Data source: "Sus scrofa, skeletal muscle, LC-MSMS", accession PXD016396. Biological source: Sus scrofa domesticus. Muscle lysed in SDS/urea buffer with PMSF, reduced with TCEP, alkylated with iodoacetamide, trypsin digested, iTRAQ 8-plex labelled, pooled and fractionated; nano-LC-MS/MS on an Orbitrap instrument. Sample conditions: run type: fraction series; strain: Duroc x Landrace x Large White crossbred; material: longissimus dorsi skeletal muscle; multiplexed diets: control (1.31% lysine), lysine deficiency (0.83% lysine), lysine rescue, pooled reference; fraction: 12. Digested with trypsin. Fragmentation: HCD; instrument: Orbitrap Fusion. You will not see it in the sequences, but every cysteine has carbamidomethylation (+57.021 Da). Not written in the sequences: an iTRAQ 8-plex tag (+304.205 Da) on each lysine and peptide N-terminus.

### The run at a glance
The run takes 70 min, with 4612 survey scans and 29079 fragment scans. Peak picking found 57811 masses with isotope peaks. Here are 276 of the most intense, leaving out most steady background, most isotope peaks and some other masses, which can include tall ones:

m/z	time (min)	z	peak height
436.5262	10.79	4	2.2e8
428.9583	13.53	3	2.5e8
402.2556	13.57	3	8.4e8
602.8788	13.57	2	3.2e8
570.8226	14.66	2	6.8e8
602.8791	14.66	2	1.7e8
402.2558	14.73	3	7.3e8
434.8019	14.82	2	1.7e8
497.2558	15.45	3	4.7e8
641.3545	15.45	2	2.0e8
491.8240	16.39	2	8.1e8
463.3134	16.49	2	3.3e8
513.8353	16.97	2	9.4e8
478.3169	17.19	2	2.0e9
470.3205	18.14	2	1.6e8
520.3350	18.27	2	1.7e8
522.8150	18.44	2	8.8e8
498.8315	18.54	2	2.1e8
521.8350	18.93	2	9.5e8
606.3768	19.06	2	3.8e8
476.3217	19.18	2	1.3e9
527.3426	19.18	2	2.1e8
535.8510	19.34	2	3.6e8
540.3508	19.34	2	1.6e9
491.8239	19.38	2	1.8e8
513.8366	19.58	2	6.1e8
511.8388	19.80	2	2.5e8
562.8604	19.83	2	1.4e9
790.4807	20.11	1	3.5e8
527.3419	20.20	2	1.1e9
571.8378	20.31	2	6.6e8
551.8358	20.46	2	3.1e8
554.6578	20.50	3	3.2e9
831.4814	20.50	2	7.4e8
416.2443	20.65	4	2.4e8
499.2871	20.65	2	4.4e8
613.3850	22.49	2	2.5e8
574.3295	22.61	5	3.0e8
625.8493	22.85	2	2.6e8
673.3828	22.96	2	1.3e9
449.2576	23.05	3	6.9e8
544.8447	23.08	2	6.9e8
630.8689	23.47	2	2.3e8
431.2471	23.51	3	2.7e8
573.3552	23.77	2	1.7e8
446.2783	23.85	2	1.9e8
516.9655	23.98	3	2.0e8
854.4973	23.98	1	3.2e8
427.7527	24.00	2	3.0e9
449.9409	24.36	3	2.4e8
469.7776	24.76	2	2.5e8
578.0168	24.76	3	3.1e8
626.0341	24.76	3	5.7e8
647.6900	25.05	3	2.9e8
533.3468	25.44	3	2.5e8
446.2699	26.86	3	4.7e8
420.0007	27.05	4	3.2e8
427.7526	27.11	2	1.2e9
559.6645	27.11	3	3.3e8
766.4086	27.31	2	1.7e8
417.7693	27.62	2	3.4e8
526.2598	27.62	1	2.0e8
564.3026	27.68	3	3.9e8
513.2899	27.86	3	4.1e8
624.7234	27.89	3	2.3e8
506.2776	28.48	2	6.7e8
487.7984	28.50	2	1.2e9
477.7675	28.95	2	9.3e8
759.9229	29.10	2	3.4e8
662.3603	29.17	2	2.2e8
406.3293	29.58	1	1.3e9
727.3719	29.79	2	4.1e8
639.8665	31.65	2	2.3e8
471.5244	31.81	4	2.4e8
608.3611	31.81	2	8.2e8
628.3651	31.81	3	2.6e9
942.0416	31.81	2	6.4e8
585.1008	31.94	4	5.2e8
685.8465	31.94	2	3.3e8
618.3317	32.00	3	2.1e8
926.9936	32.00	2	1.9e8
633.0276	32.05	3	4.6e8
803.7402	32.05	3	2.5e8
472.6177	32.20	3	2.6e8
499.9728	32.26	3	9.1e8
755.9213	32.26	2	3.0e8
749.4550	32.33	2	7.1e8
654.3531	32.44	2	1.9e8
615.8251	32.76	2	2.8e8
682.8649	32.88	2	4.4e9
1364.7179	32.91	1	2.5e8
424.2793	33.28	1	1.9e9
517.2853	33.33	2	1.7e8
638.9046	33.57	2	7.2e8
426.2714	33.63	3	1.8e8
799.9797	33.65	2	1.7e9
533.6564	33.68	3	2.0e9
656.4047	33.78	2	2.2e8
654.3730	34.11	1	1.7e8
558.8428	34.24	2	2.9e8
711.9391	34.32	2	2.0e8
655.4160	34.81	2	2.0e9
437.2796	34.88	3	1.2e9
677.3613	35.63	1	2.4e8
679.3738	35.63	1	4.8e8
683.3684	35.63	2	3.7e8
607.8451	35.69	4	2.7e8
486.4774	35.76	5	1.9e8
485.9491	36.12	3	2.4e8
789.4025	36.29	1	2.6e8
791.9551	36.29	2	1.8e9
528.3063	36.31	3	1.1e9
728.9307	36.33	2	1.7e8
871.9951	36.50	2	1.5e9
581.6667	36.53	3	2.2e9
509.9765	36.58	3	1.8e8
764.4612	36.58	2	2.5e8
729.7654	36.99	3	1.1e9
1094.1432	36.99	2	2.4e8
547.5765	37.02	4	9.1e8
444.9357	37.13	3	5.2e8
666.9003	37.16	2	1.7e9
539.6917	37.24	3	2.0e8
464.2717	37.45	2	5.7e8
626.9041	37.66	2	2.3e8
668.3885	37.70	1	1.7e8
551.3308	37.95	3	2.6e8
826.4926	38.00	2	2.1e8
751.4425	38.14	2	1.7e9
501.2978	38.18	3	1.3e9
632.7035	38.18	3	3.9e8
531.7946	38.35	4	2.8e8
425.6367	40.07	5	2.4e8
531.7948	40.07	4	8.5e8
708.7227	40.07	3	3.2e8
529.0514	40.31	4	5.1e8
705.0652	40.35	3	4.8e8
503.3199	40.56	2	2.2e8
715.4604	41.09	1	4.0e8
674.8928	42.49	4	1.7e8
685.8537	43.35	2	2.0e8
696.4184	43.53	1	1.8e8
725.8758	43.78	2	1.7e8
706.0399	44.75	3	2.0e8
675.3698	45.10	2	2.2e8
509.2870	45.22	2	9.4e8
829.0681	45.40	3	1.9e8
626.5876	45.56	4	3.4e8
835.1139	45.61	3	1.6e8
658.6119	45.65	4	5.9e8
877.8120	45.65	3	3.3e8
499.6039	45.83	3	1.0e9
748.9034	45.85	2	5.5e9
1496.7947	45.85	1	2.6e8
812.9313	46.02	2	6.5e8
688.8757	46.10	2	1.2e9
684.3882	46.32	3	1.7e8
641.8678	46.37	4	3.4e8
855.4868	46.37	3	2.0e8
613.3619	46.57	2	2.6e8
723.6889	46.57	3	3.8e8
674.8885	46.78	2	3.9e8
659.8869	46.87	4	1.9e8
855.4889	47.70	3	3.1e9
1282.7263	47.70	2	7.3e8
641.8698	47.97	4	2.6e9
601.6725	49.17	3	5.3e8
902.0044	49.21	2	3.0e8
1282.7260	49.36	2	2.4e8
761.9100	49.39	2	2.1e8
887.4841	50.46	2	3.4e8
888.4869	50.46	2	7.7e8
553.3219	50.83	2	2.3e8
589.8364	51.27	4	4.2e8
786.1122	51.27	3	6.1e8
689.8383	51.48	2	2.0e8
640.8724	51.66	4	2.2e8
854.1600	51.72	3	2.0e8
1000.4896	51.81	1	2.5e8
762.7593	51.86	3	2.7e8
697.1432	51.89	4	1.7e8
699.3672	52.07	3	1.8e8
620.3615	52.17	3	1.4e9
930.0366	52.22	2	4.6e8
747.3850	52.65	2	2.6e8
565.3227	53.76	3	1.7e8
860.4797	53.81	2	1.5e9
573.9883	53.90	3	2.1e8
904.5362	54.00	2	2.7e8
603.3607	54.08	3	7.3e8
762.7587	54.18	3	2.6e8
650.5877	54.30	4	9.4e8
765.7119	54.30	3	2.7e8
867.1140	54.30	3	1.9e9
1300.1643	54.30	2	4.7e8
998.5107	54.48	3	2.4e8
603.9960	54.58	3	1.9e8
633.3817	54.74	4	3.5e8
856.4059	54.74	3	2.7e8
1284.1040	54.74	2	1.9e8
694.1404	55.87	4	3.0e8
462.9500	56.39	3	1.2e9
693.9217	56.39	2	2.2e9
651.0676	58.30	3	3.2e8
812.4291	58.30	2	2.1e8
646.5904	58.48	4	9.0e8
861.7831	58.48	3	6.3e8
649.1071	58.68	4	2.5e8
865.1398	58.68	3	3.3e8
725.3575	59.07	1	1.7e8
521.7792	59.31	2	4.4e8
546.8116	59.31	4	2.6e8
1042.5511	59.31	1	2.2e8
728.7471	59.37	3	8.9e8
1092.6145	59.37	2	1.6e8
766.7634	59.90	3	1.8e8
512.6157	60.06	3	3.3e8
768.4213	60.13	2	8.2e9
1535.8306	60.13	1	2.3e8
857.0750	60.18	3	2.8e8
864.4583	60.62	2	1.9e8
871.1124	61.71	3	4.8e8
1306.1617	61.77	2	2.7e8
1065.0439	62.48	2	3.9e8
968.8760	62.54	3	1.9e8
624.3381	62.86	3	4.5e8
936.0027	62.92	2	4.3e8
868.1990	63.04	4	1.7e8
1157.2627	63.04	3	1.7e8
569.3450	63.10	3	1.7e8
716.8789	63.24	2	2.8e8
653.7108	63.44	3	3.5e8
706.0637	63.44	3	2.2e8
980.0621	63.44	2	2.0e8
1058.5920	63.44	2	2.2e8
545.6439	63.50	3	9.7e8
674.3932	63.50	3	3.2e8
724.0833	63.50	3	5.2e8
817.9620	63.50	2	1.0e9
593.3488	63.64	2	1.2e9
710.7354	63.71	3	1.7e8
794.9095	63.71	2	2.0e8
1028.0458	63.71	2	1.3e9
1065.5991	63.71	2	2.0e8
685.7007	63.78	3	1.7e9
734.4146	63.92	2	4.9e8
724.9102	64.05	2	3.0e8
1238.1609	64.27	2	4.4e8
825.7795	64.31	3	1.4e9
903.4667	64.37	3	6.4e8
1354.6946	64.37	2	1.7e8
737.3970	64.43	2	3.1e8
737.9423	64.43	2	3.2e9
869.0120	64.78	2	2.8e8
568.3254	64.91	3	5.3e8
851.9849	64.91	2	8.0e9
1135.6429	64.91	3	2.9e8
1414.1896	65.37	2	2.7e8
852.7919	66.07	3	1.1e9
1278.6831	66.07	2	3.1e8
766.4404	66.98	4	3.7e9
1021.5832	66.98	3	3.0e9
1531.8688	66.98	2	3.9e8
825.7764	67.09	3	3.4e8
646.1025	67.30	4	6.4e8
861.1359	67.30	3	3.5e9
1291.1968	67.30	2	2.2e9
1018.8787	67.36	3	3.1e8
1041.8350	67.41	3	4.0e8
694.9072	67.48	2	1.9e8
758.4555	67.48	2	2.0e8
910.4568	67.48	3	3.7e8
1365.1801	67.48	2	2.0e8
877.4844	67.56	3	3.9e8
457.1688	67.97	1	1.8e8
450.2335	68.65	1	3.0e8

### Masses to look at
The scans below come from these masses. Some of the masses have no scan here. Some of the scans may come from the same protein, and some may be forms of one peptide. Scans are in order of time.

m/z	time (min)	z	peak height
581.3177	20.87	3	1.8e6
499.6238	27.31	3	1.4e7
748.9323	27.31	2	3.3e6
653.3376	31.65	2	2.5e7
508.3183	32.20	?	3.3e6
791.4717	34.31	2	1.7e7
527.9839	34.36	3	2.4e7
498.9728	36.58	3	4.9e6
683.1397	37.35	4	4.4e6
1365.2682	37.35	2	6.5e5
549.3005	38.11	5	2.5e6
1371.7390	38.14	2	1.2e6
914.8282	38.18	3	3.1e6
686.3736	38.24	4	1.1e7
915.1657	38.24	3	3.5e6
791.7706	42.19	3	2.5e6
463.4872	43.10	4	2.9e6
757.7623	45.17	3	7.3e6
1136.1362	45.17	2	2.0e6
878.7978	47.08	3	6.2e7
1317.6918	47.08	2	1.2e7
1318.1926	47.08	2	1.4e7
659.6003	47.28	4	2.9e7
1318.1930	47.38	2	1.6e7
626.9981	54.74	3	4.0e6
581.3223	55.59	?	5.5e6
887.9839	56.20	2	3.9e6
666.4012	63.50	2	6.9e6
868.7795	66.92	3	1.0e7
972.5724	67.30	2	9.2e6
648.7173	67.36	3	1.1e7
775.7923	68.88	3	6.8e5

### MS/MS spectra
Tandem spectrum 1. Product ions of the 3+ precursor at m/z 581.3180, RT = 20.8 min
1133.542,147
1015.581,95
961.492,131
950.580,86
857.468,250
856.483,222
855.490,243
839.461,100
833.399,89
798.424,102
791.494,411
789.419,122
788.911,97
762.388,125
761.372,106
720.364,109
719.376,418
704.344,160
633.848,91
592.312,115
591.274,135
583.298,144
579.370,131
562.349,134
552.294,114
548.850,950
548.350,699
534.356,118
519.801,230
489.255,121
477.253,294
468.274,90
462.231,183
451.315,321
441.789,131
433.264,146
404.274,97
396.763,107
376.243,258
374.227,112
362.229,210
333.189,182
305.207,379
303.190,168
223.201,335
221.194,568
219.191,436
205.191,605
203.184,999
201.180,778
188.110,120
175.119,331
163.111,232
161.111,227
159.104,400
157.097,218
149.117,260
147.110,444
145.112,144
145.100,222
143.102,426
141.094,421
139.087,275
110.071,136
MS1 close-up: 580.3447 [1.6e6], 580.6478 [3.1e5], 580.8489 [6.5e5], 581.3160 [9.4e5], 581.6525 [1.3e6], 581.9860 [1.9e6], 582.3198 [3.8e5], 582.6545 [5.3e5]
Ranked matches:
#1 GDKEIEESAR: high
From: Titin (A0A480SN35)
Interpreted peaks:
- y1+, 175.119
- y3+, 333.189
- b1+, 362.229
- y4+, 462.231
- b2+, 477.253
- b4++, 519.801
- y5+, 591.274
- y6+, 704.344
- y7+, 833.399

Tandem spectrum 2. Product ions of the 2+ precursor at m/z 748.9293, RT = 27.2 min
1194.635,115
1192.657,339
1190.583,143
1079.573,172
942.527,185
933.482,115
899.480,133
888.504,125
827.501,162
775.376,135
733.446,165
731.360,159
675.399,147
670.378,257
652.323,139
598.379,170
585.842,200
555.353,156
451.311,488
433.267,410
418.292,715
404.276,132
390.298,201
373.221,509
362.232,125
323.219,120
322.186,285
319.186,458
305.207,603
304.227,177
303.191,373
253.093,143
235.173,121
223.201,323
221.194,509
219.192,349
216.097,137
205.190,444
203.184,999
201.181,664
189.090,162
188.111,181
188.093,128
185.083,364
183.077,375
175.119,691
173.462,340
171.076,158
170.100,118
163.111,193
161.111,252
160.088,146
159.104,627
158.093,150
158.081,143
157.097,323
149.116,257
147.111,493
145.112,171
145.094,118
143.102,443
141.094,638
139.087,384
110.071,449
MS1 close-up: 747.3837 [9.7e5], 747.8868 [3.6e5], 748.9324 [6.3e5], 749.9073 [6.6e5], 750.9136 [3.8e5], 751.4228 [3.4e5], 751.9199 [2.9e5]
Ranked matches:
#1 IHDTQFK: very high
From: Titin (A0A480SN35)
Interpreted peaks:
- imm H, 110.071
- a1+, 390.298
- b1+, 418.292
- y1+, 451.311
- b2+, 555.353
- y2+, 598.379
- b3+, 670.378
- y4+, 827.501
- b5+, 899.480
- y5+, 942.527
- y6+, 1079.573

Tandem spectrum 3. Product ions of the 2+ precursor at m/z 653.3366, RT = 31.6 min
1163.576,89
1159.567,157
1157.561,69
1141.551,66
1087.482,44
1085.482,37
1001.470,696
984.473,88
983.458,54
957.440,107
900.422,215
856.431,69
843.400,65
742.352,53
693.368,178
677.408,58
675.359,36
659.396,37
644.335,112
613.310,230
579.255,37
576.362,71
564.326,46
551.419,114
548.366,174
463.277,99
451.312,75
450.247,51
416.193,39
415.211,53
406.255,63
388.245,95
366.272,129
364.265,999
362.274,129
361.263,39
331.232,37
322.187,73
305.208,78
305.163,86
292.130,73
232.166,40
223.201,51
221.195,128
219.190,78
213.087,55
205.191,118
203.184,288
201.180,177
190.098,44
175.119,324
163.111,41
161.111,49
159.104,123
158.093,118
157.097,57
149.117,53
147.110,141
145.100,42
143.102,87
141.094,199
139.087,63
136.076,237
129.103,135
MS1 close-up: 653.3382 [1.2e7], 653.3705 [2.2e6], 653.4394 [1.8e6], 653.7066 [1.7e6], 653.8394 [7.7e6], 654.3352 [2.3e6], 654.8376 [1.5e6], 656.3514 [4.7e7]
Ranked matches:
#1 TGTEYQFR: very high
From: Titin (A0A480SN35)
Interpreted peaks:
- imm Y, 136.076
- y1-NH3+, 158.093
- y1+, 175.119
- y2-NH3+, 305.163
- y2+, 322.187
- b1+, 406.255
- y3+, 450.247
- b2+, 463.277
- b3+, 564.326
- y4+, 613.310
- p-H2O++, 644.335
- b4-H2O+, 675.359
- b4+, 693.368
- y5+, 742.352
- y6+, 843.400
- b5+, 856.431
- y7+, 900.422

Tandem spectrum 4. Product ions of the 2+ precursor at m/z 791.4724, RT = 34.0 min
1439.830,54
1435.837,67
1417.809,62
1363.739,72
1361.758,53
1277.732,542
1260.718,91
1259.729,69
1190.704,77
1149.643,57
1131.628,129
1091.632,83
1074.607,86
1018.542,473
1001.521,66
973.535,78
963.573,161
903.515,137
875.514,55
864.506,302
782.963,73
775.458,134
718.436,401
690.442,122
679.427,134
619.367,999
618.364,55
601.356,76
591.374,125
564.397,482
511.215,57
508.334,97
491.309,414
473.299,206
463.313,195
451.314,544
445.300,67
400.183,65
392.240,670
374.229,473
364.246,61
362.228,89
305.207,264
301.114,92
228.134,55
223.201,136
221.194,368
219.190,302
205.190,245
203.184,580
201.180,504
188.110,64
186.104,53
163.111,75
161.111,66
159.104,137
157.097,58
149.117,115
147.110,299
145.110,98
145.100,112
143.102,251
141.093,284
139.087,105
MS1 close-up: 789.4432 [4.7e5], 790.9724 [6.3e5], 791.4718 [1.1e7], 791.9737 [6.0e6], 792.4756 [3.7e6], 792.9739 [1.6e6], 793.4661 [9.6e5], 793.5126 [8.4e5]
Ranked matches:
#1 SVQVGQDLK: very high
From: Titin (A0A480SN35)
Interpreted peaks:
- VG internal, 157.097
- VQ internal, 228.134
- GQD internal, 301.114
- a1+, 364.246
- b1+, 392.240
- VGQD internal, 400.183
- y1+, 451.314
- a2+, 463.313
- b2-H2O+, 473.299
- b2+, 491.309
- y2+, 564.397
- a3+, 591.374
- b3-H2O+, 601.356
- b3+, 619.367
- y3+, 679.427
- a4+, 690.442
- b4+, 718.436
- b5+, 775.458
- p-NH3++, 782.963
- y5+, 864.506
- b6+, 903.515
- y6+, 963.573
- b7-NH3+, 1001.521
- b7+, 1018.542
- y7-NH3+, 1074.607
- y7+, 1091.632
- b8+, 1131.628
- y8+, 1190.704

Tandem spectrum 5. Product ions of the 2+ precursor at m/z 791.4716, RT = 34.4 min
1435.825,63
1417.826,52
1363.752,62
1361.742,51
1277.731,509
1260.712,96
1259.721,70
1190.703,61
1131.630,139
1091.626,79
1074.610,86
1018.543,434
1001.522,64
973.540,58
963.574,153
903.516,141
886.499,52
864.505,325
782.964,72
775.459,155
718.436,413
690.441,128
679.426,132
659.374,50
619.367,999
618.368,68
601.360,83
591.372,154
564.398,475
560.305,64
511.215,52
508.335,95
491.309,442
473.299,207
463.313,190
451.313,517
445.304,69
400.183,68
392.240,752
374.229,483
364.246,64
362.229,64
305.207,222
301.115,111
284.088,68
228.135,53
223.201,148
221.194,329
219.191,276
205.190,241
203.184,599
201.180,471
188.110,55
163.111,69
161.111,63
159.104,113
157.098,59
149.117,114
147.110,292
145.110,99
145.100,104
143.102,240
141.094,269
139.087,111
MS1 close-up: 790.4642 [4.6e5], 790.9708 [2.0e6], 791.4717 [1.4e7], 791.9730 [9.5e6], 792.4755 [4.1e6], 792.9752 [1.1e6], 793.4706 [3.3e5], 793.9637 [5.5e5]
The same precursor as scan 4 and at about the same time. The peaks in common include scan 4's b8+, y1+, y2+, y3+, y5+, y6+, y7+ and y8+.
Ranked matches:
#1 SVQVGQDLK: very high
From: Titin (A0A480SN35)
Interpreted peaks:
- VG internal, 157.098
- VQ internal, 228.135
- GQD internal, 301.115
- a1+, 364.246
- b1+, 392.240
- VGQD internal, 400.183
- y1+, 451.313
- a2+, 463.313
- b2-H2O+, 473.299
- b2+, 491.309
- y2+, 564.398
- a3+, 591.372
- b3-H2O+, 601.360
- b3+, 619.367
- y3+, 679.426
- a4+, 690.441
- b4+, 718.436
- b5+, 775.459
- p-NH3++, 782.964
- y5+, 864.505
- b6-NH3+, 886.499
- b6+, 903.516
- y6+, 963.574
- b7-NH3+, 1001.522
- b7+, 1018.543
- y7-NH3+, 1074.610
- y7+, 1091.626
- b8+, 1131.630
- y8+, 1190.703

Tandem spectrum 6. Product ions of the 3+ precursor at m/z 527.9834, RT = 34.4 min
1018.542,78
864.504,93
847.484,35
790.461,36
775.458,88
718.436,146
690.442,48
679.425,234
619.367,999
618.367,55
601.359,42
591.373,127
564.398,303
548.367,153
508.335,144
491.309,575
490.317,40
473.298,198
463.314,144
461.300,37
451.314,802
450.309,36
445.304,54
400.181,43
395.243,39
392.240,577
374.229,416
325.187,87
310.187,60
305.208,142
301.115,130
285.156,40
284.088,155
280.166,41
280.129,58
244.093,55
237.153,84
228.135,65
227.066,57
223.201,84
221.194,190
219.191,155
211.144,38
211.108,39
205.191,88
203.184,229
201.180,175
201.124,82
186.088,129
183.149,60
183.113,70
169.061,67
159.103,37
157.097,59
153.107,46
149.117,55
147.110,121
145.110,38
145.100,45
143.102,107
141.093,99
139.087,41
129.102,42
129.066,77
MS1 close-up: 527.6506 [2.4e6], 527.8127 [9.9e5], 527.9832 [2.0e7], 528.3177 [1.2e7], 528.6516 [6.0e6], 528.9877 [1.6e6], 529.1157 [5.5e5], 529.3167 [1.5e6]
The same neutral mass as scan 5, in a different charge state and at about the same time. Recurring here: that scan's b3+, b4+, b5+, b7+, y1+, y2+, y3+ and y5+.
Ranked matches:
#1 SVQVGQDLK: very high
From: Titin (A0A480SN35)
Interpreted peaks:
- VG-CO internal, 129.102
- VG internal, 157.097
- GQ internal, 186.088
- VQ internal, 228.135
- QD internal, 244.093
- QVG internal, 285.156
- GQD internal, 301.115
- tag ion, 305.208
- b1+, 392.240
- y4-H2O++, 395.243
- VGQD internal, 400.181
- y1+, 451.314
- a2+, 463.314
- b2-H2O+, 473.298
- b2+, 491.309
- y2+, 564.398
- a3+, 591.373
- b3-H2O+, 601.359
- b3+, 619.367
- y3+, 679.425
- a4+, 690.442
- b4+, 718.436
- b5+, 775.458
- y4-NH3+, 790.461
- y5-NH3+, 847.484
- y5+, 864.504
- b7+, 1018.542

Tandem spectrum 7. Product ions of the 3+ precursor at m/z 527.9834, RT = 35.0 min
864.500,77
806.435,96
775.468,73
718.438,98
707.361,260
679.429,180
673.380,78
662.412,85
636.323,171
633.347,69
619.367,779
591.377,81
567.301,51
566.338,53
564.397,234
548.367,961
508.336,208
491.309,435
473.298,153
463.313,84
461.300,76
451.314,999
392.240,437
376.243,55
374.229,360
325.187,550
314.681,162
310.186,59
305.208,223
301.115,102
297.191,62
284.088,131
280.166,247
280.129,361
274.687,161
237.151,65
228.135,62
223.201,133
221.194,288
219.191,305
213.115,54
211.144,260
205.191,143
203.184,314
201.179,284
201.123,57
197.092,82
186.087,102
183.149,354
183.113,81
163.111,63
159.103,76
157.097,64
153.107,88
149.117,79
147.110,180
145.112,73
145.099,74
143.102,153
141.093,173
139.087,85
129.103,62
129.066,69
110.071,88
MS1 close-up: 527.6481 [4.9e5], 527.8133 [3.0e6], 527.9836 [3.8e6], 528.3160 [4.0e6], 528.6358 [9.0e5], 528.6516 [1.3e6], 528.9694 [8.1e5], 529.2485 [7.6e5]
Same precursor as scan 6. Shared peaks include scan 6's b1+, b2+, b3+, b4+, y1+, y2+, y3+ and y5+.
Ranked matches:
#1 SVQVGQDLK: very high
From: Titin (A0A480SN35)
Interpreted peaks:
- tag ion, 305.208
- b1+, 392.240
- y1+, 451.314
- a2+, 463.313
- b2-H2O+, 473.298
- b2+, 491.309
- y2+, 564.397
- a3+, 591.377
- b3+, 619.367
- y3+, 679.429
- b4+, 718.438
- y5+, 864.500

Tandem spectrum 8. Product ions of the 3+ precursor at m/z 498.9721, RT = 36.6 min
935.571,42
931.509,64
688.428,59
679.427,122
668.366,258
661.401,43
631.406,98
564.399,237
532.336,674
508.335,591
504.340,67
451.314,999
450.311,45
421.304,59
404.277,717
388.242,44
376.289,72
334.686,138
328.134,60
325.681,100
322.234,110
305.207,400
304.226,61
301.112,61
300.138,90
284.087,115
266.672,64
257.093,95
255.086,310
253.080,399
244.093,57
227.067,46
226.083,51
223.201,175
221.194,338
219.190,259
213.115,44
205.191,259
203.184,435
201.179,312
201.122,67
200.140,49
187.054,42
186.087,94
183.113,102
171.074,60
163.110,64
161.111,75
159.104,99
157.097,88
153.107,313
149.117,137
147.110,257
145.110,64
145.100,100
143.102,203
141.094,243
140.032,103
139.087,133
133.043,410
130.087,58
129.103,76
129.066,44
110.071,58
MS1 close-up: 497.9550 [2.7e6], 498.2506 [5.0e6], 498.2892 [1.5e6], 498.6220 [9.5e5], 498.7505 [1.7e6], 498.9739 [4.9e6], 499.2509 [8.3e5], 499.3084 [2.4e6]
Against scan 6, the neutral mass is about 87.03 Da lighter. Shared peaks include scan 6's y1+, y2+ and y3+. Shifted by that mass: scan 6's b2+ to 404.277 (b1+ here), b3+ to 532.336 (b2+ here), b4+ to 631.406 (b3+ here), b5+ to 688.428 (b4+ here), b7+ to 931.509 (b6+ here).
Ranked matches:
#1 VQVGQDLK: very high
From: Titin (A0A480SN35)
Interpreted peaks:
- GQD internal, 301.112
- a1+, 376.289
- b1+, 404.277
- y1+, 451.314
- a2+, 504.340
- b2+, 532.336
- y2+, 564.399
- b3+, 631.406
- y3+, 679.427
- b4+, 688.428
- b6+, 931.509

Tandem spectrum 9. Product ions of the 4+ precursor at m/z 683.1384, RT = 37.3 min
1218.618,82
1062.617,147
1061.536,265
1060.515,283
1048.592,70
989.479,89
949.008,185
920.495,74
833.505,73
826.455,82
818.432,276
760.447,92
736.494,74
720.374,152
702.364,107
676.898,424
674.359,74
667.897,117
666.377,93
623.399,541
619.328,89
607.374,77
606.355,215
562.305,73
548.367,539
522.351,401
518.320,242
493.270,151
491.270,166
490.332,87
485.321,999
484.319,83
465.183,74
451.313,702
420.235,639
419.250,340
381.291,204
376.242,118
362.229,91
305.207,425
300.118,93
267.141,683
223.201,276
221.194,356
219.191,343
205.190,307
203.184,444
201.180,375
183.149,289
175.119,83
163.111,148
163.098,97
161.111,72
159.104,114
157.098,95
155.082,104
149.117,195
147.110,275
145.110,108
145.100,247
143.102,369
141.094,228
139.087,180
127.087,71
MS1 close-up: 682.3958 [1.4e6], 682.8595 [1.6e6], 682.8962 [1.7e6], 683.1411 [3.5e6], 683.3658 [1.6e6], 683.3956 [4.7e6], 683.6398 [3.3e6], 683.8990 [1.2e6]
Ranked matches:
#1 N[+0.9840]AAGTISKPSDSTGPITAK: very high
From: Titin (A0A480SN35)
Interpreted peaks:
- PSD internal, 300.118
- b1+, 420.235
- y1+, 451.313
- b2+, 491.270
- y2+, 522.351
- b3+, 562.305
- b4+, 619.328
- y3+, 623.399
- b8-H2O++, 667.897
- b8++, 676.898
- b5-H2O+, 702.364
- b5+, 720.374
- y4+, 736.494
- b11++, 826.455
- b7+, 920.495
- b14++, 949.008

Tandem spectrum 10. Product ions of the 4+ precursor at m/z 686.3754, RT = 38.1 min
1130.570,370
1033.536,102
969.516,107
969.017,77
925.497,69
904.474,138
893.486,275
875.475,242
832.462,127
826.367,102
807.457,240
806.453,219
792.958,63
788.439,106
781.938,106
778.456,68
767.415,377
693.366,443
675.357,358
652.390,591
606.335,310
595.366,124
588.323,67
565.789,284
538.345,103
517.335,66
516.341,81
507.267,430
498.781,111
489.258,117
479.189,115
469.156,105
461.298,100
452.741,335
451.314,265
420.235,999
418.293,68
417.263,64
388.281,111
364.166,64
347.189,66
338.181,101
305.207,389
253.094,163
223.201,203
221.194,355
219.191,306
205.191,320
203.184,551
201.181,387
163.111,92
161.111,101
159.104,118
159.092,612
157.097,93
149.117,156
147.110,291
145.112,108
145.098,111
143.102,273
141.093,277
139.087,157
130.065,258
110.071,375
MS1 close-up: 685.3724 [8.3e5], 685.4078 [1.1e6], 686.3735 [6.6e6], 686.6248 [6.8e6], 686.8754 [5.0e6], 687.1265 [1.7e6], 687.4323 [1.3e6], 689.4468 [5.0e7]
Ranked matches:
#1 N[+0.9840]SVSLSWTKPEHDGGSK: very high
From: Titin (A0A480SN35)
Interpreted peaks:
- imm H, 110.071
- imm W, 159.092
- HD internal, 253.094
- b1+, 420.235
- y1+, 451.314
- y6++, 452.741
- PEHD internal, 479.189
- b2-H2O+, 489.258
- b2+, 507.267
- y2+, 538.345
- y8++, 565.789
- b3-H2O+, 588.323
- y3+, 595.366
- b3+, 606.335
- y4+, 652.390
- b4-H2O+, 675.357
- b4+, 693.366
- y5+, 767.415
- a5+, 778.456
- y9++, 781.938
- b5-H2O+, 788.439
- b5+, 806.453
- SWTK internal, 807.457
- y10++, 832.462
- b6-H2O+, 875.475
- b6+, 893.486
- y6+, 904.474
- y11++, 925.497
- y12++, 969.017
- y12++ 13C, 969.516
- y8+, 1130.570

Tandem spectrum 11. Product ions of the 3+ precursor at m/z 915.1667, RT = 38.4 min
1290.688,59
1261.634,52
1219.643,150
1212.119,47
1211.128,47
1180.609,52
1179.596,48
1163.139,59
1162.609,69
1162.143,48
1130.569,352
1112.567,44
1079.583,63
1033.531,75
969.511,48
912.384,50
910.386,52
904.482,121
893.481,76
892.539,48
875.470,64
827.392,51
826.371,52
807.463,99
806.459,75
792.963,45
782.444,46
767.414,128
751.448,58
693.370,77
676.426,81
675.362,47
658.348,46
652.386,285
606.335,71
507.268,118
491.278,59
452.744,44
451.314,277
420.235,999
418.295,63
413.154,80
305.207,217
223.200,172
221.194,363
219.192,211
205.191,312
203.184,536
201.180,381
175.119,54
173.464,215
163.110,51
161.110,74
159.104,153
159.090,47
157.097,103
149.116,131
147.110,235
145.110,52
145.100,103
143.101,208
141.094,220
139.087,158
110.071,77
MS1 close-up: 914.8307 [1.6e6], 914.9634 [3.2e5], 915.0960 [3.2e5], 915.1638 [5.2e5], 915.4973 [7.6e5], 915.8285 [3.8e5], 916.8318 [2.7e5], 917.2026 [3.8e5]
Ranked matches:
#1 N[+0.9840]SVSLSWTKPEHDGGSK with an M+1 precursor: high
From: Titin (A0A480SN35)
Interpreted peaks:
- imm H, 110.071
- imm W, 159.090
- b1+, 420.235
- y1+, 451.314
- y6++, 452.744
- b2+, 507.268
- b3+, 606.335
- y4+, 652.386
- b4-H2O+, 675.362
- b4+, 693.370
- y5+, 767.414
- b5+, 806.459
- SWTK internal, 807.463
- b6-H2O+, 875.470
- b6+, 893.481
- y6+, 904.482
- y7+, 1033.531
- b7+, 1079.583
- y8-H2O+, 1112.567
- y8+, 1130.569
- y16++, 1162.143
- b8-H2O+, 1162.609
- b8+, 1180.609

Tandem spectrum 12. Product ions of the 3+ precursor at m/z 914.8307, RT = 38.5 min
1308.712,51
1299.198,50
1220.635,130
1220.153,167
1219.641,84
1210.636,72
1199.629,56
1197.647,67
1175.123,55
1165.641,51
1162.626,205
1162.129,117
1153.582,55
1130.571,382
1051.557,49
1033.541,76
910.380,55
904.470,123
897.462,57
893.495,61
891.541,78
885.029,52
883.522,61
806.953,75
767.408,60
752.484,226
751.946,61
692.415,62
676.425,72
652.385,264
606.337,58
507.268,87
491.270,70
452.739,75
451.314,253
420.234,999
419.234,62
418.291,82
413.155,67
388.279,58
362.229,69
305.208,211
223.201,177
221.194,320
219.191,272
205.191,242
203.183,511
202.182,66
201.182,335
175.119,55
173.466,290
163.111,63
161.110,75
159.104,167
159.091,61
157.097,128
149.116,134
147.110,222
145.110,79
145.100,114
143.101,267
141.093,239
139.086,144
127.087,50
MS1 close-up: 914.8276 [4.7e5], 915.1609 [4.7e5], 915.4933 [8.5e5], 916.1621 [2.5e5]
The same neutral mass as scan 10, in a different charge state and at about the same time. The peaks in common include scan 10's b3+, b6+, y1+, y4+, y5+, y6+, y6++ and y8+.
Ranked matches:
#1 N[+0.9840]SVSLSWTKPEHDGGSK: very high
From: Titin (A0A480SN35)
Interpreted peaks:
- imm W, 159.091
- tag ion, 305.208
- b1+, 420.234
- y1+, 451.314
- y6++, 452.739
- b2+, 507.268
- b3+, 606.337
- y4+, 652.385
- y5+, 767.408
- b9++, 806.953
- b6+, 893.495
- y6+, 904.470
- y8+, 1130.571
- y16++, 1162.129
- y16++ 13C, 1162.626

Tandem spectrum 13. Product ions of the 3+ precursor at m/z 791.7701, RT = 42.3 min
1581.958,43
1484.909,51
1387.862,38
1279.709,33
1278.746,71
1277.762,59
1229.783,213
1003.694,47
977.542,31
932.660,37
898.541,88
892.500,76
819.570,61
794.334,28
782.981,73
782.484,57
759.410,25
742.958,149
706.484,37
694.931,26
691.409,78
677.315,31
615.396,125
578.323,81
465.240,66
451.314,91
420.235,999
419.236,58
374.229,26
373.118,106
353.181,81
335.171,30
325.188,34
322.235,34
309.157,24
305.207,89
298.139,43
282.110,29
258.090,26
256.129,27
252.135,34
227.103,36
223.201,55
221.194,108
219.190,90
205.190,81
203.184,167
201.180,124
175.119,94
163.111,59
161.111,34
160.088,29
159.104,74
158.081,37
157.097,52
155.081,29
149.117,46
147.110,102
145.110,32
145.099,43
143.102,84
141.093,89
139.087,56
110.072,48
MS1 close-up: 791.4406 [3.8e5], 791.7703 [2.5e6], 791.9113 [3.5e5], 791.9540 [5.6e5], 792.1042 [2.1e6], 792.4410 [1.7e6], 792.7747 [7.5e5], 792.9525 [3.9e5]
Ranked matches:
#1 DPCDPPGTPEAIIVKR: very high
From: Titin (A0A480SN35)
Interpreted peaks:
- PG internal, 155.081
- y1+, 175.119
- PE internal, 227.103
- PPG internal, 252.135
- PGT internal, 256.129
- PC internal, 258.090
- PEA internal, 298.139
- PPGT internal, 353.181
- PCD internal, 373.118
- b1+, 420.235
- y8++, 615.396
- b3+, 677.315
- y3+, 706.484
- y11++, 742.958
- y12-H2O++, 782.484
- y12-NH3++, 782.981
- y4+, 819.570
- y5+, 932.660
- y15++, 977.542
- y6+, 1003.694
- y8+, 1229.783
- y10+, 1387.862
- y11+, 1484.909
- y12+, 1581.958

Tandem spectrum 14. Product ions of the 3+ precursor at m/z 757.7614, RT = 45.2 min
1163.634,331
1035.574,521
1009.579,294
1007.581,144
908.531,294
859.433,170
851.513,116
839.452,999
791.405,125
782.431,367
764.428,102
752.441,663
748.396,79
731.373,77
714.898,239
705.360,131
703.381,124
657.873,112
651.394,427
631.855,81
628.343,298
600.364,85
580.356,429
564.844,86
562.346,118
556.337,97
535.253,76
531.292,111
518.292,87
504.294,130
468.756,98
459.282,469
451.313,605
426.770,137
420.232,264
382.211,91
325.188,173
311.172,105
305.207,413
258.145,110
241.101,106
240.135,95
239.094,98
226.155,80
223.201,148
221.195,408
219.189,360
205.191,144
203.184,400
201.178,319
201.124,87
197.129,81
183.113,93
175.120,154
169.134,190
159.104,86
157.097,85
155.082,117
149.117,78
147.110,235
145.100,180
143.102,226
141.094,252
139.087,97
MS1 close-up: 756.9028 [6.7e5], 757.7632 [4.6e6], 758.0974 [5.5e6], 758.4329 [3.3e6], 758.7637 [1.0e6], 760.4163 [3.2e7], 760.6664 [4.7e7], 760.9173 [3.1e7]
Ranked matches:
#1 PGPPEGPVQVTGVTAEK: very high
From: Titin (A0A480SN35)
Interpreted peaks:
- GP internal, 155.082
- GV internal, 157.097
- PV-CO internal, 169.134
- VT-H2O internal, 183.113
- PV internal, 197.129
- VT internal, 201.124
- VTG-H2O internal, 240.135
- VTG internal, 258.145
- PVQ internal, 325.188
- y1+, 451.313
- b2+, 459.282
- b3+, 556.337
- y2-H2O+, 562.346
- y2+, 580.356
- y3+, 651.394
- y4+, 752.441
- b5+, 782.431
- b6+, 839.452
- y5+, 851.513
- y6+, 908.531
- a8+, 1007.581
- y7+, 1009.579
- b8+, 1035.574
- b9+, 1163.634

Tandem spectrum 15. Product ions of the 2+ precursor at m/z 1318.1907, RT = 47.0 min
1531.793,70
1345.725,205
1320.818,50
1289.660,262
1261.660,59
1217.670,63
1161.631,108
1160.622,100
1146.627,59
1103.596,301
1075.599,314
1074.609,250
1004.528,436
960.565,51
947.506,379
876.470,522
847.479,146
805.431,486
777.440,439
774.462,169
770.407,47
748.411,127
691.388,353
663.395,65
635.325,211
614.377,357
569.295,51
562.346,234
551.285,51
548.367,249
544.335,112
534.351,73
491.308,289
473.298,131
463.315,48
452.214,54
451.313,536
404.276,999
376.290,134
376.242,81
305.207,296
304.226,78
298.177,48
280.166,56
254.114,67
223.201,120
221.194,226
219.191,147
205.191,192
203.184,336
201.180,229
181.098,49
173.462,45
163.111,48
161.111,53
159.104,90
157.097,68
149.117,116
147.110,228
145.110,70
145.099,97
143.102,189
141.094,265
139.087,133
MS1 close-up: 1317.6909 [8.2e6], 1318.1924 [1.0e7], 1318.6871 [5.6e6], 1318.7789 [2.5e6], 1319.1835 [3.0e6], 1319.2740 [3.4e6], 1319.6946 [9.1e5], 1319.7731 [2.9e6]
Ranked matches:
#1 VSAENAAGVGEPSSPTVYYK with an M+1 precursor: very high
From: Titin (A0A480SN35)
Interpreted peaks:
- GV internal, 157.097
- PTV-H2O internal, 280.166
- PTV internal, 298.177
- a1+, 376.290
- b1+, 404.276
- y1+, 451.313
- a2+, 463.315
- b2-H2O+, 473.298
- b2+, 491.308
- a3+, 534.351
- b3-H2O+, 544.335
- b3+, 562.346
- y2+, 614.377
- a4+, 663.395
- b4+, 691.388
- y3+, 777.440
- b5+, 805.431
- b6+, 876.470
- b7+, 947.506
- b8+, 1004.528
- y6+, 1074.609
- a9+, 1075.599
- b9+, 1103.596
- b10+, 1160.622
- y7+, 1161.631
- a11+, 1261.660
- b11+, 1289.660
- y9+, 1345.725
- y11+, 1531.793

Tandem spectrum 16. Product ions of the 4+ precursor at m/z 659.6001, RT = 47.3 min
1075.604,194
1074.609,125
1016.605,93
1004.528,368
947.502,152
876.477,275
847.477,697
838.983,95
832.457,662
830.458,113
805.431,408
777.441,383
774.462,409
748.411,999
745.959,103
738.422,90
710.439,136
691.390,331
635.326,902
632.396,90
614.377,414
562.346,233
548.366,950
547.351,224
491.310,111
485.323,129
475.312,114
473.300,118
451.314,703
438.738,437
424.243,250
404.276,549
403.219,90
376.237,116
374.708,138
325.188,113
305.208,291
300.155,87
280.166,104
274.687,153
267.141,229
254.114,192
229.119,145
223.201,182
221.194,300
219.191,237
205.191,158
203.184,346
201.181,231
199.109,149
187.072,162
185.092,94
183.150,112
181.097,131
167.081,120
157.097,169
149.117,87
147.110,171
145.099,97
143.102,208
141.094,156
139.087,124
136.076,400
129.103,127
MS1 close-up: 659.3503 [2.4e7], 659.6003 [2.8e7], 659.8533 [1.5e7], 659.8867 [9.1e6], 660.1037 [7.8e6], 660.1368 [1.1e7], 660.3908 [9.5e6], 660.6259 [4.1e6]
Ranked matches:
#1 VSAENAAGVGEPSSPTVYYK with an M+1 precursor: very high
From: Titin (A0A480SN35)
Interpreted peaks:
- imm Y, 136.076
- b1+, 404.276
- y1+, 451.314
- b2-H2O+, 473.300
- b2+, 491.310
- b3+, 562.346
- y2+, 614.377
- b4+, 691.390
- y3+, 777.441
- b5+, 805.431
- b6+, 876.477
- b7+, 947.502
- b8+, 1004.528
- y6+, 1074.609
- y6+ 13C, 1075.604

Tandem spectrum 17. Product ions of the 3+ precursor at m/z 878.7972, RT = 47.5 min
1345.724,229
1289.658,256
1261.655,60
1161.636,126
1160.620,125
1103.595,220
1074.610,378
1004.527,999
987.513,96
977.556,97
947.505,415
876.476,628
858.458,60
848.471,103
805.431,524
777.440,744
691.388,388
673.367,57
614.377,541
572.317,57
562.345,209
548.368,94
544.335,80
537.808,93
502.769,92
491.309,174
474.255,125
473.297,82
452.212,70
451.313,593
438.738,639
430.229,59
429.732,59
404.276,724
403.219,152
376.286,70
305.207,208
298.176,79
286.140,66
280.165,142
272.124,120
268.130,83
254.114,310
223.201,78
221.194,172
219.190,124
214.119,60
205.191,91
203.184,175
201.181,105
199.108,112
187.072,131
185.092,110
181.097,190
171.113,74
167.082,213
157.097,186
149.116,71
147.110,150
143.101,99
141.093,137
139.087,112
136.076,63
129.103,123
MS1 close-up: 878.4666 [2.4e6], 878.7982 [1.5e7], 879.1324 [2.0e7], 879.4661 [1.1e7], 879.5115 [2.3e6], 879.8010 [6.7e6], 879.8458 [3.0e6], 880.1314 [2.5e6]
Ranked matches:
#1 VSAENAAGVGEPSSPTVYYK: very high
From: Titin (A0A480SN35)
Interpreted peaks:
- GV-CO internal, 129.103
- imm Y, 136.076
- GV internal, 157.097
- PS-H2O internal, 167.082
- PT-CO internal, 171.113
- PT-H2O internal, 181.097
- PS internal, 185.092
- GE internal, 187.072
- PT internal, 199.108
- GVG internal, 214.119
- PSS-H2O internal, 254.114
- VGE-H2O internal, 268.130
- PSS internal, 272.124
- PTV-H2O internal, 280.165
- VGE internal, 286.140
- PTV internal, 298.176
- a1+, 376.286
- b1+, 404.276
- y1+, 451.313
- b2-H2O+, 473.297
- b2+, 491.309
- y6++, 537.808
- b3-H2O+, 544.335
- b3+, 562.345
- y7-H2O++, 572.317
- y2+, 614.377
- y9++, 673.367
- b4+, 691.388
- y3+, 777.440
- b5+, 805.431
- a6+, 848.471
- b6-H2O+, 858.458
- b6+, 876.476
- b7+, 947.505
- y5+, 977.556
- b8+, 1004.527
- y6+, 1074.610
- b9+, 1103.595
- b10+, 1160.620
- y7+, 1161.636
- a11+, 1261.655
- b11+, 1289.658
- y9+, 1345.724

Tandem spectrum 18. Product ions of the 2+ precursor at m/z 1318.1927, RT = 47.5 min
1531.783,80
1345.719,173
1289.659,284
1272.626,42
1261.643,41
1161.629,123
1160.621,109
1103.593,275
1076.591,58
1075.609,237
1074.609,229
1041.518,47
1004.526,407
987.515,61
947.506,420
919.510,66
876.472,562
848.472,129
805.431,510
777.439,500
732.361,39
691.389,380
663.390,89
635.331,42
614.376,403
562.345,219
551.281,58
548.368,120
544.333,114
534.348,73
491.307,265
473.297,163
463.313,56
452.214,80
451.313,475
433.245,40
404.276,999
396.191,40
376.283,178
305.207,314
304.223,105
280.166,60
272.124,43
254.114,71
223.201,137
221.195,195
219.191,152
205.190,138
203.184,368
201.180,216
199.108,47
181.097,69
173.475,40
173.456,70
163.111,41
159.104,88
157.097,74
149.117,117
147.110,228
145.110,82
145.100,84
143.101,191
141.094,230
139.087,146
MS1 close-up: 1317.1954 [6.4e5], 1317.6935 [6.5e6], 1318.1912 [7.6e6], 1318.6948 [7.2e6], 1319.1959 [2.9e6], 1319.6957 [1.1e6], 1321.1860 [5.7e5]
Ranked matches:
#1 VSAENAAGVGEPSSPTVYYK with an M+1 precursor: very high
From: Titin (A0A480SN35)
Interpreted peaks:
- GV internal, 157.097
- PT-H2O internal, 181.097
- PT internal, 199.108
- PSS-H2O internal, 254.114
- PSS internal, 272.124
- a1+, 376.283
- b1+, 404.276
- y1+, 451.313
- a2+, 463.313
- b2-H2O+, 473.297
- b2+, 491.307
- a3+, 534.348
- b3-H2O+, 544.333
- b3+, 562.345
- y2+, 614.376
- a4+, 663.390
- b4+, 691.389
- y3+, 777.439
- b5+, 805.431
- a6+, 848.472
- b6+, 876.472
- a7+, 919.510
- b7+, 947.506
- b8-NH3+, 987.515
- b8+, 1004.526
- y6+, 1074.609
- y6+ 13C, 1075.609
- b9+, 1103.593
- b10+, 1160.621
- y7+, 1161.629
- b11-NH3+, 1272.626
- b11+, 1289.659
- y9+, 1345.719
- y11+, 1531.783

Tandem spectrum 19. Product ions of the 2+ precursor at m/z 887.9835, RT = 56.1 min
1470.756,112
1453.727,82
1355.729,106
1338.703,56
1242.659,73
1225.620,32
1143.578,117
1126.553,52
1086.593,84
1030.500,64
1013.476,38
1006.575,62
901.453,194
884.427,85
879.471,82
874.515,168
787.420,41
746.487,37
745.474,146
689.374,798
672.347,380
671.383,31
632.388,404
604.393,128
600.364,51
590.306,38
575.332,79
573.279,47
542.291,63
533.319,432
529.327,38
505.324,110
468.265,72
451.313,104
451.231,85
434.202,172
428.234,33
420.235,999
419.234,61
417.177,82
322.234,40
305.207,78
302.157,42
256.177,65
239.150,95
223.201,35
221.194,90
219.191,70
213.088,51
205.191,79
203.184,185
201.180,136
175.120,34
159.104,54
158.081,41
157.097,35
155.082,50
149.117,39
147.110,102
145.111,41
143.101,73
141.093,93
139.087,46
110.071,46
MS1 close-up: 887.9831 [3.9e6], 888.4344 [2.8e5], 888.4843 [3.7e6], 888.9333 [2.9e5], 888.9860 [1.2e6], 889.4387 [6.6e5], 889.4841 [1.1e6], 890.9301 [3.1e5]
Ranked matches:
#1 DLVIEPDVRPGFN: very high
From: Titin (A0A480SN35)
Interpreted peaks:
- PG internal, 155.082
- PD internal, 213.088
- VR internal, 256.177
- y4-NH3+, 417.177
- b1+, 420.235
- y4+, 434.202
- y8++, 451.231
- a2+, 505.324
- b2+, 533.319
- y5-NH3+, 573.279
- y5+, 590.306
- a3+, 604.393
- b3+, 632.388
- b9++, 671.383
- y6-NH3+, 672.347
- y6+, 689.374
- b4+, 745.474
- b5+, 874.515
- p-NH3++, 879.471
- y8-NH3+, 884.427
- y8+, 901.453
- y9-NH3+, 1013.476
- y9+, 1030.500
- b7+, 1086.593
- y10-NH3+, 1126.553
- y10+, 1143.578
- y11-NH3+, 1225.620
- y11+, 1242.659
- y12-NH3+, 1338.703
- y12+, 1355.729

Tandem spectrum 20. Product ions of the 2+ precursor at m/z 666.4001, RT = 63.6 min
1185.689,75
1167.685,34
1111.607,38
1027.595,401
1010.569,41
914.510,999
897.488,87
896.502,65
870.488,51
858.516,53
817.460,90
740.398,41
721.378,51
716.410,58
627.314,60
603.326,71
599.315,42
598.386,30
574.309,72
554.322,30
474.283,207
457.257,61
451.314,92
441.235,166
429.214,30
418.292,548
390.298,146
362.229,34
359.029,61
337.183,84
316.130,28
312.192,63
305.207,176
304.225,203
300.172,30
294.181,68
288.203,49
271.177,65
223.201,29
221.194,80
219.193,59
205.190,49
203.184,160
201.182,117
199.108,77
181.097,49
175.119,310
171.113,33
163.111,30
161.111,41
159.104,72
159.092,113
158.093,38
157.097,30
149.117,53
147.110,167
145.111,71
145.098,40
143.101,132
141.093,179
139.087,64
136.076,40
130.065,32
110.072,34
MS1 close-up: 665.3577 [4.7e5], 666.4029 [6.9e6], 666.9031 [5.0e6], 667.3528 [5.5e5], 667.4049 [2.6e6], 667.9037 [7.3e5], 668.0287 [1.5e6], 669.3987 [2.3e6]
Ranked matches:
#1 LPTIEWLR: very high
From: Titin (A0A480SN35)
Interpreted peaks:
- y1-NH3+, 158.093
- imm W, 159.092
- PT-CO internal, 171.113
- y1+, 175.119
- PT-H2O internal, 181.097
- PT internal, 199.108
- y2-NH3+, 271.177
- y2+, 288.203
- PTI-H2O internal, 294.181
- WL internal, 300.172
- PTI internal, 312.192
- EW internal, 316.130
- a1+, 390.298
- b1+, 418.292
- IEW internal, 429.214
- PTIE internal, 441.235
- y3-NH3+, 457.257
- y3+, 474.283
- b3-H2O+, 598.386
- y4+, 603.326
- PTIEW internal, 627.314
- y5+, 716.410
- PTIEWL internal, 740.398
- y6+, 817.460
- y7-H2O+, 896.502
- y7-NH3+, 897.488
- y7+, 914.510

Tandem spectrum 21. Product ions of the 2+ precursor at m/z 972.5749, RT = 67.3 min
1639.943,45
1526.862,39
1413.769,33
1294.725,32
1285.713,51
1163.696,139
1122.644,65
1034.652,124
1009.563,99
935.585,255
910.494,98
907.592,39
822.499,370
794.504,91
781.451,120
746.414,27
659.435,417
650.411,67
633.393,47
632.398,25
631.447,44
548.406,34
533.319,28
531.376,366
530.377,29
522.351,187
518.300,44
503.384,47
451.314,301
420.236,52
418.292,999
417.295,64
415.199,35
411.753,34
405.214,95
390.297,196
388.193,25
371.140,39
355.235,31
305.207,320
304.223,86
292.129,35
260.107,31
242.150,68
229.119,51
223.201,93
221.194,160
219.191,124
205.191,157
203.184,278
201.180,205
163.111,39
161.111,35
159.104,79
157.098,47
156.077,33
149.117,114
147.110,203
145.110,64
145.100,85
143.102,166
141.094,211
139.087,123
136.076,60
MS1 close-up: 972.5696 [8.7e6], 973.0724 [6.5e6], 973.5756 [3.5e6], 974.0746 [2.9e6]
Ranked matches:
#1 IIQYIVEMQAK: very high
From: Titin (A0A480SN35)
Interpreted peaks:
- imm Y, 136.076
- VE internal, 229.119
- IQ internal, 242.150
- MQ internal, 260.107
- QY internal, 292.129
- a1+, 390.297
- IQY internal, 405.214
- b1+, 418.292
- y1+, 451.314
- a2+, 503.384
- y2+, 522.351
- b2+, 531.376
- a3+, 631.447
- y3-H2O+, 632.398
- y3-NH3+, 633.393
- y3+, 650.411
- b3+, 659.435
- y4+, 781.451
- a4+, 794.504
- b4+, 822.499
- a5+, 907.592
- y5+, 910.494
- b5+, 935.585
- y6+, 1009.563
- b6+, 1034.652
- y7+, 1122.644
- b7+, 1163.696
- y8+, 1285.713
- b8+, 1294.725
- y9+, 1413.769
- y10+, 1526.862

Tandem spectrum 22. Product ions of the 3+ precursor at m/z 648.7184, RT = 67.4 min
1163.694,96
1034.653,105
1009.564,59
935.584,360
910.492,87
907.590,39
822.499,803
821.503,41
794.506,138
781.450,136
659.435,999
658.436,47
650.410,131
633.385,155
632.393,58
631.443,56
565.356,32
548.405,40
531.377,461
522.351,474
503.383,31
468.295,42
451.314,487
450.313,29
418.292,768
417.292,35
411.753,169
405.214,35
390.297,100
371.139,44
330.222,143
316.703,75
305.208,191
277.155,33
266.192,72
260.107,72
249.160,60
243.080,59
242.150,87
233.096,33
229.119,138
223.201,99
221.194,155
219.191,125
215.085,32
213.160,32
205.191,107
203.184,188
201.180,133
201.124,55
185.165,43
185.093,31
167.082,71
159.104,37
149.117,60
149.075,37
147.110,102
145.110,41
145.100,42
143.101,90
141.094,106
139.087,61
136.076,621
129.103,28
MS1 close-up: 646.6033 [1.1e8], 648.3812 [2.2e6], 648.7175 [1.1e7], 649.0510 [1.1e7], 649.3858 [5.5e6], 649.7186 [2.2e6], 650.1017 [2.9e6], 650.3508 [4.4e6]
Same neutral mass as scan 21, at another charge and at about the same time. The peaks in common include scan 21's b6+, b7+, y1+, y2+, y3+, y4+, y5+ and y6+.
Ranked matches:
#1 IIQYIVEMQAK: very high
From: Titin (A0A480SN35)
Interpreted peaks:
- imm Y, 136.076
- IV-CO internal, 185.165
- VE-CO internal, 201.124
- IV internal, 213.160
- VE internal, 229.119
- IQ internal, 242.150
- YI-CO internal, 249.160
- MQ internal, 260.107
- YI internal, 277.155
- a1+, 390.297
- IQY internal, 405.214
- b1+, 418.292
- y1+, 451.314
- a2+, 503.383
- y2+, 522.351
- b2+, 531.377
- a3+, 631.443
- y3-NH3+, 633.385
- y3+, 650.410
- b3+, 659.435
- y4+, 781.450
- a4+, 794.506
- b4+, 822.499
- a5+, 907.590
- y5+, 910.492
- b5+, 935.584
- y6+, 1009.564
- b6+, 1034.653
- b7+, 1163.694

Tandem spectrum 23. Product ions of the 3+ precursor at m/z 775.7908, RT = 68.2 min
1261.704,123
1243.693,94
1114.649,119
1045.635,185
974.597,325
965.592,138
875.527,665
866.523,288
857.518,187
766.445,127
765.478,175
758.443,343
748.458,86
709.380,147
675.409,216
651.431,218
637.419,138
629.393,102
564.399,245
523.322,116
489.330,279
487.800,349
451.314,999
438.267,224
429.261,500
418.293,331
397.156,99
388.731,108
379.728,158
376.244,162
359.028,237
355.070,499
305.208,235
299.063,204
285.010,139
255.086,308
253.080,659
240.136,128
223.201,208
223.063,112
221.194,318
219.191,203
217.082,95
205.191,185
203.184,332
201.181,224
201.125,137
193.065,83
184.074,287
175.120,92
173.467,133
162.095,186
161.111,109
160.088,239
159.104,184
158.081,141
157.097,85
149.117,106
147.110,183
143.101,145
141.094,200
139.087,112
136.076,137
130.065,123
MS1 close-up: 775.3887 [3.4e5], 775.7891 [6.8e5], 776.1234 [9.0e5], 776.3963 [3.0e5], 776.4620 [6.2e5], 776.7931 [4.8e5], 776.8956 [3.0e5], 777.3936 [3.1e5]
Ranked matches:
#1 LAWTVVASEVVTNSLK: very high
From: Titin (A0A480SN35)
Interpreted peaks:
- b1+, 418.293
- y1+, 451.314
- b2+, 489.330
- y2+, 564.399
- y3+, 651.431
- b3+, 675.409
- y4-NH3+, 748.458
- b4-H2O+, 758.443
- y4+, 765.478
- y12-H2O++, 766.445
- b5-H2O+, 857.518
- y5+, 866.523
- b5+, 875.527
- y6+, 965.592
- b6+, 974.597
- b7+, 1045.635
- b8-H2O+, 1114.649
- b9-H2O+, 1243.693
- b9+, 1261.704

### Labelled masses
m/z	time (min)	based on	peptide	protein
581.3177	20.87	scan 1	GDKEIEESAR	Titin (A0A480SN35)
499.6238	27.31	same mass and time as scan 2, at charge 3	IHDTQFK	Titin (A0A480SN35)
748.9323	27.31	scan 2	IHDTQFK	Titin (A0A480SN35)
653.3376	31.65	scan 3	TGTEYQFR	Titin (A0A480SN35)
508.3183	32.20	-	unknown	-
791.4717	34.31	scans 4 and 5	SVQVGQDLK	Titin (A0A480SN35)
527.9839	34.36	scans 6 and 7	SVQVGQDLK	Titin (A0A480SN35)
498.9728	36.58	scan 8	VQVGQDLK	Titin (A0A480SN35)
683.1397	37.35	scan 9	N[+0.9840]AAGTISKPSDSTGPITAK	Titin (A0A480SN35)
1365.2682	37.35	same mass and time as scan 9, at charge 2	N[+0.9840]AAGTISKPSDSTGPITAK	Titin (A0A480SN35)
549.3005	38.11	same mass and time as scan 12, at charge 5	N[+0.9840]SVSLSWTKPEHDGGSK	Titin (A0A480SN35)
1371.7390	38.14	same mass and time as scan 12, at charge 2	N[+0.9840]SVSLSWTKPEHDGGSK	Titin (A0A480SN35)
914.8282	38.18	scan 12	N[+0.9840]SVSLSWTKPEHDGGSK	Titin (A0A480SN35)
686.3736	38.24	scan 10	N[+0.9840]SVSLSWTKPEHDGGSK	Titin (A0A480SN35)
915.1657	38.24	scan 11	N[+0.9840]SVSLSWTKPEHDGGSK with an M+1 precursor	Titin (A0A480SN35)
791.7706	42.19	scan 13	DPCDPPGTPEAIIVKR	Titin (A0A480SN35)
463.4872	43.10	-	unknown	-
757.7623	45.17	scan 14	PGPPEGPVQVTGVTAEK	Titin (A0A480SN35)
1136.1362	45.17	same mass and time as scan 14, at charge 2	PGPPEGPVQVTGVTAEK	Titin (A0A480SN35)
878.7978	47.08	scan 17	VSAENAAGVGEPSSPTVYYK	Titin (A0A480SN35)
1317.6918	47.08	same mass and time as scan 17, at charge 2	VSAENAAGVGEPSSPTVYYK	Titin (A0A480SN35)
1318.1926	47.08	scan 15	VSAENAAGVGEPSSPTVYYK with an M+1 precursor	Titin (A0A480SN35)
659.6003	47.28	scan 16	VSAENAAGVGEPSSPTVYYK with an M+1 precursor	Titin (A0A480SN35)
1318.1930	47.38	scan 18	VSAENAAGVGEPSSPTVYYK with an M+1 precursor	Titin (A0A480SN35)
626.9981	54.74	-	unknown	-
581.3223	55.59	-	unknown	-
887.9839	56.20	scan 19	DLVIEPDVRPGFN	Titin (A0A480SN35)
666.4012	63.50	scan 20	LPTIEWLR	Titin (A0A480SN35)
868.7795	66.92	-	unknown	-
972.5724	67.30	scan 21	IIQYIVEMQAK	Titin (A0A480SN35)
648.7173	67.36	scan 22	IIQYIVEMQAK	Titin (A0A480SN35)
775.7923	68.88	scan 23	LAWTVVASEVVTNSLK	Titin (A0A480SN35)

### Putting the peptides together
- Scans 1, 2, 3, 4, 5, 6, 7, 8, 9, 10, 11, 12, 13, 14, 15, 16, 17, 18, 19, 20, 21, 22 and 23: 14 peptides of Titin (A0A480SN35). These scans cover residues 17920-17947, 18000-18012, 18015-18023, 18164-18171, 18252-18258, 18294-18309, 18374-18392, 18429-18446, 18494-18510, 18539-18554 and 18668-18687 of its 28113 residues.